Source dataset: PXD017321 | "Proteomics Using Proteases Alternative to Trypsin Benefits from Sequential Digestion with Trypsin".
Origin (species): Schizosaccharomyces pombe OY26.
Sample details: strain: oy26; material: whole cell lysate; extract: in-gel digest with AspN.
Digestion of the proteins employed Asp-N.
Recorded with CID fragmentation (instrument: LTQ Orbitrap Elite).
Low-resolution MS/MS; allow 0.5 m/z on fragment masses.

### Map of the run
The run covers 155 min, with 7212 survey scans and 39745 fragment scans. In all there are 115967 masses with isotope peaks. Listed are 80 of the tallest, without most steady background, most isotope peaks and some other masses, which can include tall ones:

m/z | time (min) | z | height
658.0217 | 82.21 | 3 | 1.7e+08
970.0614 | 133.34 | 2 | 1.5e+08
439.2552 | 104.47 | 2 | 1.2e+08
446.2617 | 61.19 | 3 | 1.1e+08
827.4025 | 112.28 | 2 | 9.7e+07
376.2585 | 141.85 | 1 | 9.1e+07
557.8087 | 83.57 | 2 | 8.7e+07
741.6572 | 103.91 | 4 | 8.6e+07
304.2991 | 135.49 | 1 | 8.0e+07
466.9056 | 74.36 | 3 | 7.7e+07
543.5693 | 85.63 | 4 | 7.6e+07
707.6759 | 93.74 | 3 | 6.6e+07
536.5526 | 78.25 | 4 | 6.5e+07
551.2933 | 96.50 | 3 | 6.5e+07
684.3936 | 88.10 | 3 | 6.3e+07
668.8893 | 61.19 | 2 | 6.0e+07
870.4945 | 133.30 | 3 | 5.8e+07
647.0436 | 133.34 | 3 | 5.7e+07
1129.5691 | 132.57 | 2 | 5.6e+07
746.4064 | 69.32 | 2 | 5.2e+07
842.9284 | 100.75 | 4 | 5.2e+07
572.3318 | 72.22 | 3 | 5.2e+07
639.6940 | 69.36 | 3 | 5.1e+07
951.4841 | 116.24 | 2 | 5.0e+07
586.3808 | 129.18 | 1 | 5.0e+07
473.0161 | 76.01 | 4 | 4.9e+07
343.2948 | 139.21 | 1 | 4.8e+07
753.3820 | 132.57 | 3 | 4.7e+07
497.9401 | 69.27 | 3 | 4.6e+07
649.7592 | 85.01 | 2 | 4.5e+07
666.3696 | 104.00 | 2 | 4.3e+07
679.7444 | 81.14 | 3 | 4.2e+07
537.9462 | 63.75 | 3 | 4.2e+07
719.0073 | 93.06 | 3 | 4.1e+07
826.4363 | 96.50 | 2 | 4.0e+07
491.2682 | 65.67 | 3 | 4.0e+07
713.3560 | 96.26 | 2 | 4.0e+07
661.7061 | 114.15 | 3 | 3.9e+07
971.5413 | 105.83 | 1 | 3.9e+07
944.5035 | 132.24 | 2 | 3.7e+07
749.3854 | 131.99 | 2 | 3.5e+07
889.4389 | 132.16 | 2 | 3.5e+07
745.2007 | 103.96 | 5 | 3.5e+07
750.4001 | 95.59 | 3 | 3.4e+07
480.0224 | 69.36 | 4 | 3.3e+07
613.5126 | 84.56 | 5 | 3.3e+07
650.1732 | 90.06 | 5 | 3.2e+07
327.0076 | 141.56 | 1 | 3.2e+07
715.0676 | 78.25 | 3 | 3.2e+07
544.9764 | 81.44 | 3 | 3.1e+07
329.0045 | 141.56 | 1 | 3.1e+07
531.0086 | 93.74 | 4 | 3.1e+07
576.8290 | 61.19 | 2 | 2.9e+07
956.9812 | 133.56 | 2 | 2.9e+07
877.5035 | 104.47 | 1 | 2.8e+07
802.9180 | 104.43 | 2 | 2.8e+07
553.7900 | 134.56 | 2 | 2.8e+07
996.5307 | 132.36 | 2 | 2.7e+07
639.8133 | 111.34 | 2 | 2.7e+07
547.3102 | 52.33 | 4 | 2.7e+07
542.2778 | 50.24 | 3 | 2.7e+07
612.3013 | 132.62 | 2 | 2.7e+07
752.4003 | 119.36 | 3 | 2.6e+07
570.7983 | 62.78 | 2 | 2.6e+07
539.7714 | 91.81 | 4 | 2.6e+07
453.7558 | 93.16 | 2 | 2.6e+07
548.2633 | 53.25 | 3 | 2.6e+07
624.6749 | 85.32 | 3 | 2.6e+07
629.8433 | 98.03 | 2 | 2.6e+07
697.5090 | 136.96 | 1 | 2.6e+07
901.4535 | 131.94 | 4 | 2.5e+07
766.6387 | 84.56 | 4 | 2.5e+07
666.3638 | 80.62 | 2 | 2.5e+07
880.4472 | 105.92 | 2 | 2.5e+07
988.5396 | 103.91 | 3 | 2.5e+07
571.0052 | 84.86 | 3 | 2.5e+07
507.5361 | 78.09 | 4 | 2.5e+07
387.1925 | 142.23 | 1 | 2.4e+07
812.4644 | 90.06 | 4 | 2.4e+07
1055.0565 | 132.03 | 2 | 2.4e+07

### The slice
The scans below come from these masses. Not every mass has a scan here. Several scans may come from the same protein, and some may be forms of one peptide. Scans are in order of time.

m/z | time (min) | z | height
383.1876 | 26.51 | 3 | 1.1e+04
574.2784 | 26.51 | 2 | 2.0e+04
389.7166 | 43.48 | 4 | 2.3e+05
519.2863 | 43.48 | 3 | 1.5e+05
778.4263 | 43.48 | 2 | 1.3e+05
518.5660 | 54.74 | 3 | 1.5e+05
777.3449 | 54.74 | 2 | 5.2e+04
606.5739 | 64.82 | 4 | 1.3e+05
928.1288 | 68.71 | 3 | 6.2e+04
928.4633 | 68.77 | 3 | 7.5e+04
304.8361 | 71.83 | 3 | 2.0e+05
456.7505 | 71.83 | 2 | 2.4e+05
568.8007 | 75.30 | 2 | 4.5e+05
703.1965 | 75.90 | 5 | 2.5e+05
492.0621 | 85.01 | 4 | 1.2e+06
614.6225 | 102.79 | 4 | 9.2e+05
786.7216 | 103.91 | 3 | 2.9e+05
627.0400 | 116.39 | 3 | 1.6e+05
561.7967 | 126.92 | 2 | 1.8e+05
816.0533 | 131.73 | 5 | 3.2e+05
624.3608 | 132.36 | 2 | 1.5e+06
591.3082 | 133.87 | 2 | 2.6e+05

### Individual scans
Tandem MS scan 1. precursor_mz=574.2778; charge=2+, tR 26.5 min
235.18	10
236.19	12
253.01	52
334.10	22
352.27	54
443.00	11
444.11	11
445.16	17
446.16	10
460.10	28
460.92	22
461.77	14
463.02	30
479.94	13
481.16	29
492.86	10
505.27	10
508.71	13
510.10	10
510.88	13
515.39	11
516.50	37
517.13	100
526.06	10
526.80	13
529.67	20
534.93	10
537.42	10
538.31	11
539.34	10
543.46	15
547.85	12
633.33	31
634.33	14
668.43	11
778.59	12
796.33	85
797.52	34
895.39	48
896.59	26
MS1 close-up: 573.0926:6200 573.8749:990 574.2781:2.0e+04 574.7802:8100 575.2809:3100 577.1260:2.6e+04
Suggested sequence: DHVYGSREGK (highly likely, 90%)
Fragment ions: 253.01 = b2+, 334.10 = b3-H2O+, 352.27 = b3+, 517.13 = y9++, 633.33 = y6+, 634.33 = y6+ iso1, 796.33 = y7+, 797.52 = y7+ iso1, 895.39 = y8+

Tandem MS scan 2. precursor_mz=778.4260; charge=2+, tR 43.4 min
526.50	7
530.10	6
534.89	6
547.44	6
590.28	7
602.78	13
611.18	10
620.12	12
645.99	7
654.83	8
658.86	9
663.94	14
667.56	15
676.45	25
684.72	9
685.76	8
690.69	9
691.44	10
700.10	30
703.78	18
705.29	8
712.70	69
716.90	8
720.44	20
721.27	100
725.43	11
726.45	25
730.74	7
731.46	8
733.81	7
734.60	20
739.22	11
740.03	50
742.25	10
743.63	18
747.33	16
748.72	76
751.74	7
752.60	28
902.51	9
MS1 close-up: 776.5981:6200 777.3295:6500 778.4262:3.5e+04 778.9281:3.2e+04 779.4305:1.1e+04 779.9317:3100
Suggested sequence: DLLRRYHRQEVA (almost certain, 99%)
Fragment ions: 721.27 = y11++, 902.51 = y7+

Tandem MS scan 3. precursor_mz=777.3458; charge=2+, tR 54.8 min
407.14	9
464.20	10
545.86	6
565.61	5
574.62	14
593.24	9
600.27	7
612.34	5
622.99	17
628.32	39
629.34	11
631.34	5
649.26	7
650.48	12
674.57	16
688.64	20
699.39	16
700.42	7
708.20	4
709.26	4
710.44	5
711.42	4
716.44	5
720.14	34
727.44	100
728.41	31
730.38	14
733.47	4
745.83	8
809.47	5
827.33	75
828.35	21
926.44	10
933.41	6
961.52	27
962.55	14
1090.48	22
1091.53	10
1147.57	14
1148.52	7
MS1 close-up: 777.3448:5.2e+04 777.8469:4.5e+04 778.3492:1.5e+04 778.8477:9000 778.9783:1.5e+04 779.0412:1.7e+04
Suggested sequence: DRVQEVPHEGPMC[Carbamidomethyl] (almost certain, 99%)
Fragment ions: 407.14 = y3+, 464.20 = y4+, 545.86 = b9++, 593.24 = y5+, 600.27 = a5+, 622.99 = b11++, 628.32 = b5+, 629.34 = b5+ iso1, 688.64 = b12++, 699.39 = a6+, 710.44 = b6-NH3+, 720.14 = y12++, 727.44 = b6+, 728.41 = b6+ iso1, 730.38 = y6+, 809.47 = y7-H2O+, 827.33 = y7+, 828.35 = y7+ iso1, 926.44 = y8+, 961.52 = b8+, 962.55 = b8+ iso1, 1090.48 = b9+, 1091.53 = b9+ iso1, 1147.57 = b10+, 1148.52 = b10+ iso1

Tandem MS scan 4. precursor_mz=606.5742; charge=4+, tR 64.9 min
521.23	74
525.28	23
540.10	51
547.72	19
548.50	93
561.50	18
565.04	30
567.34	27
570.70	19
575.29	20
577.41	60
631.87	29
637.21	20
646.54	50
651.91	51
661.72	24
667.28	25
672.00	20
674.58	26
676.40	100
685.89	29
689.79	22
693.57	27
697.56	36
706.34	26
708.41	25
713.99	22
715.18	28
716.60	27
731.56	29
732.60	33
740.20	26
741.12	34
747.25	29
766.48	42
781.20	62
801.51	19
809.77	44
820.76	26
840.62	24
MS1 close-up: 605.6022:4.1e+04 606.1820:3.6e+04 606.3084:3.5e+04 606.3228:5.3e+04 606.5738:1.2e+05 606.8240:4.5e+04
Suggested sequence: DRVFGTEGPLFNEQGKISTKAK with an M+1 precursor (highly likely, 85%)
Fragment ions: 521.23 = y14+++, 540.10 = y15+++, 575.29 = b5+, 732.60 = y13++, 781.20 = y14++, 809.77 = y15++

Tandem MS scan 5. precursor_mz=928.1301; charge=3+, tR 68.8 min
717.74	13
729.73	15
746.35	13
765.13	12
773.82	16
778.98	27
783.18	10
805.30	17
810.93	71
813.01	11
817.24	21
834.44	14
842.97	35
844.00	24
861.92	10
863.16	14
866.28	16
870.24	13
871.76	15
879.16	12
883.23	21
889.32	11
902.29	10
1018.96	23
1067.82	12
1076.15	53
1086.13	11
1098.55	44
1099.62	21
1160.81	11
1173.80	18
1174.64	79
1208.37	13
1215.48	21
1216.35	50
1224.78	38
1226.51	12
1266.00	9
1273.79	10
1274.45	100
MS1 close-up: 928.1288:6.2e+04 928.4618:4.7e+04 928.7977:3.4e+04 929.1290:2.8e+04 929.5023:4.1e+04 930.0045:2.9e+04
Suggested sequence: DKAREVLC[Carbamidomethyl]QENNVQPVRNPVTVC[Carbamidomethyl]G (highly likely, 90%)
Fragment ions: 729.73 = b12++, 746.35 = y7+, 778.98 = b13++, 842.97 = b14++, 902.29 = y8+, 1018.96 = b17++, 1076.15 = b18++, 1098.55 = y10+, 1099.62 = y10+ iso1, 1224.78 = b21++, 1226.51 = y11+, 1274.45 = b22++

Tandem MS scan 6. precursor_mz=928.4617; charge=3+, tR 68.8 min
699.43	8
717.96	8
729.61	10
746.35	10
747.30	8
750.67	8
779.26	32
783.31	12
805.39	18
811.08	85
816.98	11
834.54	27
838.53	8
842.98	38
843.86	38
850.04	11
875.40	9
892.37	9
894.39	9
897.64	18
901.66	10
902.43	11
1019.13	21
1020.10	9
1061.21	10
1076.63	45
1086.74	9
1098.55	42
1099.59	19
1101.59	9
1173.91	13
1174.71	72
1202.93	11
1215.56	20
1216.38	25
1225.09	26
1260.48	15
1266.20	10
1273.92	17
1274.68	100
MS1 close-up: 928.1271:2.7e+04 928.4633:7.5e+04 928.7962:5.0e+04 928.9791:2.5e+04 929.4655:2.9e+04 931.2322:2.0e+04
Suggested sequence: DKAREVLC[Carbamidomethyl]QENNVQPVRNPVTVC[Carbamidomethyl]G with an M+1 precursor (about even, 40%) / DKAREVLC[Carbamidomethyl]QEN[Deamidated]NVQPVRNPVTVC[Carbamidomethyl]G (less likely, 15%) / DKAREVLC[Carbamidomethyl]QENN[Deamidated]VQPVRNPVTVC[Carbamidomethyl]G (less likely, 15%) / DKAREVLC[Carbamidomethyl]QENNVQPVRN[Deamidated]PVTVC[Carbamidomethyl]G (less likely, 10%)
Fragment ions (top candidate): 699.43 = b6+, 717.96 = b18+++, 729.61 = b12++, 746.35 = y7+, 779.26 = b13++, 783.31 = b20+++, 816.98 = b21+++, 842.98 = b14++, 850.04 = b22+++, 902.43 = y8+, 1019.13 = b17++, 1098.55 = y10+, 1099.59 = y10+ iso1, 1225.09 = b21++

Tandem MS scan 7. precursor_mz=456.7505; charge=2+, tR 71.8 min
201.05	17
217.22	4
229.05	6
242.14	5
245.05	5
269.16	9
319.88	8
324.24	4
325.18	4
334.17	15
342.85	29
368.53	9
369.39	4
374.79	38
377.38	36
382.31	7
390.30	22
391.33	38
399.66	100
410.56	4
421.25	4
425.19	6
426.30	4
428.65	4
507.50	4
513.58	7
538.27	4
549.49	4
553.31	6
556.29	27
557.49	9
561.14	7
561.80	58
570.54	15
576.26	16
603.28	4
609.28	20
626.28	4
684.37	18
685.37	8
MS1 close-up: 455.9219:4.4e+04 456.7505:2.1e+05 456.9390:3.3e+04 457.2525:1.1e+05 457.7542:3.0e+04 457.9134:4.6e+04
Suggested sequence: DLKTWHL (almost certain, 98%)
Fragment ions: 201.05 = a2+, 229.05 = b2+, 269.16 = y2+, 342.85 = y5++, 390.30 = y6-H2O++, 391.33 = b6++, 399.66 = y6++, 538.27 = y4-H2O+, 556.29 = y4+, 626.28 = b5-H2O+, 684.37 = y5+, 685.37 = y5+ iso1

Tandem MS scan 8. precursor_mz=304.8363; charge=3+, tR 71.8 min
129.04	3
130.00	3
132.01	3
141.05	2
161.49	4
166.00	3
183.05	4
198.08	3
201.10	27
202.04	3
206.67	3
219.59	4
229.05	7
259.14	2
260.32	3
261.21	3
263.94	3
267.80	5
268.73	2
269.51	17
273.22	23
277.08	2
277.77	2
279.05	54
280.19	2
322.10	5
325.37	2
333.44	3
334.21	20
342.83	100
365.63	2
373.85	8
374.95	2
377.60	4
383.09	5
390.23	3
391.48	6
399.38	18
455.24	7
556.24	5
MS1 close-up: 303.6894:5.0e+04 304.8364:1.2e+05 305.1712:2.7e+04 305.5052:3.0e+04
Same neutral mass as scan 7, at another charge and at about the same time. Shared peaks include that scan's y4+, y5++ and y6++.
Suggested sequence: DLKTWHL (almost certain, 99%)
Fragment ions: 132.01 = y1+, 201.10 = a2+, 269.51 = y4-H2O++ or y2+, 279.05 = y4++, 342.83 = y5++, 399.38 = y6++, 455.24 = y3+, 556.24 = y4+

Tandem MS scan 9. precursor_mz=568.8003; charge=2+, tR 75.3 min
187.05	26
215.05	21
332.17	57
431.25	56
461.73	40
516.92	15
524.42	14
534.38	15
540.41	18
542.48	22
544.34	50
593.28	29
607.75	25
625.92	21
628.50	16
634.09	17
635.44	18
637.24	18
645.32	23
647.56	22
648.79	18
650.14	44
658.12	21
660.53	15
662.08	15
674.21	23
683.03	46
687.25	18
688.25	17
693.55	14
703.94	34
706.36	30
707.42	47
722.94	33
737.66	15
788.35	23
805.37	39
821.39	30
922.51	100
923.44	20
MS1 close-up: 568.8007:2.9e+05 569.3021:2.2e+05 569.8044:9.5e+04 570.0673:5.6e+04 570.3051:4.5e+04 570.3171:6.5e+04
Suggested sequence: DVTNYLVANK (almost certain, 99%)
Fragment ions: 187.05 = a2+, 215.05 = b2+, 332.17 = y3+, 431.25 = y4+, 461.73 = y8++, 544.34 = y5+, 593.28 = b5+, 706.36 = b6+, 707.42 = y6+, 788.35 = b7-NH3+, 805.37 = b7+, 821.39 = y7+, 922.51 = y8+, 923.44 = y8+ iso1

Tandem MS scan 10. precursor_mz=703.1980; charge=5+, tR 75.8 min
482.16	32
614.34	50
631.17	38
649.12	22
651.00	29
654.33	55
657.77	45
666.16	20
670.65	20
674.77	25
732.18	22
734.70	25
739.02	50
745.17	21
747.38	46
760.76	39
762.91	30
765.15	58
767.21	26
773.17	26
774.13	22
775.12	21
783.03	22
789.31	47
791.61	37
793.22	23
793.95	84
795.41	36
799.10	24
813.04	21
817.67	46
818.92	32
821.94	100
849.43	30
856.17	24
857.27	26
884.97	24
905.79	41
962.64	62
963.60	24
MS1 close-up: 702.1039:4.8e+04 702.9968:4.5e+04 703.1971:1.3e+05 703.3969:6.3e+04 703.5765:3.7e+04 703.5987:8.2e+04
Suggested sequence: DILNATSKSKHSEAVVEILKSAKVPLKNKEFS with an M+1 precursor (more likely than not, 80%) / DILNATSKSKHSEAVVEILKSAKVPLKN[Deamidated]KEFS (less likely, 5%)
Fragment ions (top candidate): 791.61 = b15++, 817.67 = b23+++, 905.79 = b17++, 962.64 = y8+, 963.60 = y8+ iso1

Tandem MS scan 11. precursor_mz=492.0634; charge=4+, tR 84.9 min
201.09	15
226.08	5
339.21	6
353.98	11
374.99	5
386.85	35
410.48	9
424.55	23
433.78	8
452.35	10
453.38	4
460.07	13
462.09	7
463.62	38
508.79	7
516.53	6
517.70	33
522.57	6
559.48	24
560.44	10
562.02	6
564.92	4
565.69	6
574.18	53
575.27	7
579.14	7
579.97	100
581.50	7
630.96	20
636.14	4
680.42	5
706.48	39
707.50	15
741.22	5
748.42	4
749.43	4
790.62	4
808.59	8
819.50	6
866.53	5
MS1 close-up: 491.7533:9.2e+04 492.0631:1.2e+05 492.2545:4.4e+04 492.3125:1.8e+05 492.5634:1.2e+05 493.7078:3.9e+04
Suggested sequence: DLKKPLLPQILFGNIKK (almost certain, 99%)
Fragment ions: 201.09 = a2+, 353.98 = y6++, 386.85 = y10+++, 410.48 = y7++, 424.55 = y11+++, 517.70 = b9++, 559.48 = y5+, 560.44 = y5+ iso1, 574.18 = b10++, 636.14 = y11++, 706.48 = y6+, 707.50 = y6+ iso1, 741.22 = y13++, 790.62 = b7-H2O+, 808.59 = b7+, 819.50 = y7+

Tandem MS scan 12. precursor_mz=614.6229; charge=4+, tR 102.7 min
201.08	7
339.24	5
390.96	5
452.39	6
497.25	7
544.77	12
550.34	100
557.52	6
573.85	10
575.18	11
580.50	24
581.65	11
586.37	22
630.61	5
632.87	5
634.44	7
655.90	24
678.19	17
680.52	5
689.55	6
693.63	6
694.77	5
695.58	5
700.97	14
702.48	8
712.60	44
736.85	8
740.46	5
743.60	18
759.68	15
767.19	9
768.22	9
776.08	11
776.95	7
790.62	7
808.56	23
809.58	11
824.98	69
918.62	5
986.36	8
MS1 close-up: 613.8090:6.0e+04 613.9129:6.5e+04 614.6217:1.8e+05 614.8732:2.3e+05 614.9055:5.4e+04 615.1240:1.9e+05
Relative to scan 11, this peptide measures about 490.24 Da heavier. Shared peaks include that scan's b7+ and b10++. Moved by the same mass, divided by the ion's charge: scan 11's y10+++ to 550.34 (y14+++ here), y13++ to 986.36 (y17++ here).
Suggested sequence: DLKKPLLPQILFGNIKKDVYL (about even, 60%) / LDLKKPLLPQILFGNIKKDVY (less likely, 25%)
Fragment ions (top candidate): 201.08 = a2+, 339.24 = b3-H2O+, 550.34 = y14+++, 573.85 = b10++, 630.61 = b11++, 767.19 = y13-H2O++, 776.08 = y13++, 790.62 = b7-H2O+, 808.56 = b7+, 809.58 = b7+ iso1, 986.36 = y17++

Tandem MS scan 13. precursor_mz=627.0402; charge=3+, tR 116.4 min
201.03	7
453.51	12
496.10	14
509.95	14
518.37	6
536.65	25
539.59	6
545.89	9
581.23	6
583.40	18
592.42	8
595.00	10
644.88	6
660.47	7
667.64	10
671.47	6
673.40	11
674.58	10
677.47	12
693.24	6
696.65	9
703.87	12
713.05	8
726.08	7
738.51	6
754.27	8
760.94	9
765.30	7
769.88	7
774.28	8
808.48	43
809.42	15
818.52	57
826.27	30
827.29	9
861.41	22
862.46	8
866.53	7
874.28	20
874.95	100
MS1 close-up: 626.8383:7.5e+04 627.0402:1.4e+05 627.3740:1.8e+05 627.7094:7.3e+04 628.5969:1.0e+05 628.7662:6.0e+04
Suggested sequence: DILKLPQPISTWNKLL (almost certain, 99%)
Fragment ions: 201.03 = a2+, 453.51 = b8++, 509.95 = b9++, 536.65 = y9++, 545.89 = b14+++, 583.40 = b5+, 595.00 = b11-H2O++, 673.40 = y5+, 754.27 = b13++, 774.28 = y6+, 808.48 = b7+, 809.42 = b7+ iso1, 826.27 = y14++, 861.41 = y7+, 862.46 = y7+ iso1, 874.95 = b15++

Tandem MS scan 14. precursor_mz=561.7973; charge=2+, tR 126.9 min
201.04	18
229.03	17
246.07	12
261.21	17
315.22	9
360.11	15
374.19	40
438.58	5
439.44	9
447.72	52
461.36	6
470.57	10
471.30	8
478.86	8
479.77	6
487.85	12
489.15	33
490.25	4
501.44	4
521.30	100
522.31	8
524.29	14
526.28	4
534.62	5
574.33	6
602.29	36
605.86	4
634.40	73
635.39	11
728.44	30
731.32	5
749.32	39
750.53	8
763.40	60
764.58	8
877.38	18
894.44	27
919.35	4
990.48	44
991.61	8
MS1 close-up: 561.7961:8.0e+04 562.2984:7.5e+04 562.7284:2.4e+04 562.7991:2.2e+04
Suggested sequence: DLMELFKIGG (almost certain, 99%)
Fragment ions: 201.04 = a2+, 229.03 = b2+, 246.07 = y3+, 261.21 = y5++, 360.11 = b3+, 374.19 = y4+, 447.72 = y8++, 471.30 = b4-H2O+, 489.15 = b4+, 490.25 = b4+ iso1, 521.30 = y5+, 522.31 = y5+ iso1, 524.29 = b9++, 574.33 = a5+, 602.29 = b5+, 634.40 = y6+, 635.39 = y6+ iso1, 731.32 = b6-H2O+, 749.32 = b6+, 763.40 = y7+, 764.58 = y7+ iso1, 877.38 = b7+, 894.44 = y8+, 990.48 = b8+, 991.61 = b8+ iso1

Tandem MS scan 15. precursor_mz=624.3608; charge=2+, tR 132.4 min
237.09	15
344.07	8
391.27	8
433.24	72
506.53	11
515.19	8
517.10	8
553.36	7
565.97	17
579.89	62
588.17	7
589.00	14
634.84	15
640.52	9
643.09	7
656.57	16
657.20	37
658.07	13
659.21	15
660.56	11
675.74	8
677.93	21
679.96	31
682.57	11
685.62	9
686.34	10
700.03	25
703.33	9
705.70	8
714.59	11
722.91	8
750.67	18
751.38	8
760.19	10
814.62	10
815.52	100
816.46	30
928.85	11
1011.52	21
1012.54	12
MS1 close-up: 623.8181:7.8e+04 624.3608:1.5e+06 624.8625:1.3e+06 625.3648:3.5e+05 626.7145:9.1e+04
Suggested sequence: DGFLRLLPVFA (almost certain, 99%)
Fragment ions: 237.09 = y2+, 433.24 = y4+ or b4+, 506.53 = b9++, 579.89 = b10++, 815.52 = y7+, 816.46 = y7+ iso1, 1011.52 = b9+, 1012.54 = b9+ iso1

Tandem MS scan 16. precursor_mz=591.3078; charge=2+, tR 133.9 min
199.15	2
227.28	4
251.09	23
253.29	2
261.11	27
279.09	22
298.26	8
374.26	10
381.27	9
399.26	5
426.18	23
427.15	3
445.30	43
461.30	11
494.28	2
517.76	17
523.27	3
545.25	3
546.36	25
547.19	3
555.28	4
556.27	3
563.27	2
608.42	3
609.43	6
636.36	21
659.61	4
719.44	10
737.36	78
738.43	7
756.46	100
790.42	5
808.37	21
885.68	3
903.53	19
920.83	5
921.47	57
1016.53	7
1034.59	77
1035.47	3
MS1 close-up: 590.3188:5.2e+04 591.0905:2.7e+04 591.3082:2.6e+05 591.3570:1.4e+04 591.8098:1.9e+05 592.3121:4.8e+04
Suggested sequence: DYFPLTALIE (almost certain, 99%)
Fragment ions: 251.09 = a2+, 261.11 = y2+ or b2-H2O+, 279.09 = b2+, 374.26 = y3+, 426.18 = b3+, 427.15 = b3+ iso1, 445.30 = y4+, 523.27 = b4+, 546.36 = y5+, 547.19 = y5+ iso1, 608.42 = a5+, 636.36 = b5+, 719.44 = b6-H2O+, 737.36 = b6+, 756.46 = y7+, 790.42 = b7-H2O+, 808.37 = b7+, 903.53 = y8+, 921.47 = b8+, 1016.53 = b9-H2O+, 1034.59 = b9+, 1035.47 = b9+ iso1

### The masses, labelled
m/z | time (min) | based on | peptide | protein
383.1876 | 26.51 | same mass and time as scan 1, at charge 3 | DHVYGSREGK | SPAC3H1.02c
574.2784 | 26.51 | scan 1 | DHVYGSREGK | SPAC3H1.02c
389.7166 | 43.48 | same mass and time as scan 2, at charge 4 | DLLRRYHRQEVA | scs7
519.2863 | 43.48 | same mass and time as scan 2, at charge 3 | DLLRRYHRQEVA | scs7
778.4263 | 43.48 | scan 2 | DLLRRYHRQEVA | scs7
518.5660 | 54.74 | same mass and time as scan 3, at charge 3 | DRVQEVPHEGPMC[Carbamidomethyl] | ppa2
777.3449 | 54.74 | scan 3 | DRVQEVPHEGPMC[Carbamidomethyl] | ppa2
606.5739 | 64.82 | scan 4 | DRVFGTEGPLFNEQGKISTKAK with an M+1 precursor | scs7
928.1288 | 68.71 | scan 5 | DKAREVLC[Carbamidomethyl]QENNVQPVRNPVTVC[Carbamidomethyl]G | ppa2
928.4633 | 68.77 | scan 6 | DKAREVLC[Carbamidomethyl]QENNVQPVRNPVTVC[Carbamidomethyl]G with an M+1 precursor (only a guess) | ppa2, if the peptide is right
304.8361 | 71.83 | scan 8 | DLKTWHL | scs7
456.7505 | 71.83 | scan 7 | DLKTWHL | scs7
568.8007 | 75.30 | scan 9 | DVTNYLVANK | scs7
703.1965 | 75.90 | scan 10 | DILNATSKSKHSEAVVEILKSAKVPLKNKEFS with an M+1 precursor (uncertain) | scs7
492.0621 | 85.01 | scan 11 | DLKKPLLPQILFGNIKK | scs7
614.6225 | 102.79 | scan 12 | DLKKPLLPQILFGNIKKDVYL (uncertain) | scs7, if the peptide is right
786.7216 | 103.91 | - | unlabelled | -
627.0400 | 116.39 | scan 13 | DILKLPQPISTWNKLL | SPAC3H1.02c
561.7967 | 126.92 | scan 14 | DLMELFKIGG | ppa2
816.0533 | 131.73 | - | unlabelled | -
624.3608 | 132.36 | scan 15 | DGFLRLLPVFA | SPAC3H1.02c
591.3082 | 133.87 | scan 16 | DYFPLTALIE | ppa2

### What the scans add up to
- Scans 1, 13 and 15: 3 peptides of Uncharacterized protein C3H1.02c (SPAC3H1.02c, Q10068). These scans cover residues 110-120, 404-413 and 761-776 of its 1036 residues.
- Scans 2, 4, 7, 8, 9, 10 and 11: 6 peptides of Ceramide very long chain fatty acid hydroxylase scs7 (scs7, O13846). These scans cover residues 19-28, 32-75, 108-124, 301-307 and 326-347 of its 347 residues. Scan 12 may belong here too.
- Scans 3, 5, 14 and 16: 4 peptides of Major serine/threonine-protein phosphatase PP2A-2 catalytic subunit (ppa2, P23636). These scans cover residues 46-69, 77-86, 164-173 and 197-209 of its 322 residues. Scan 6 may belong here too.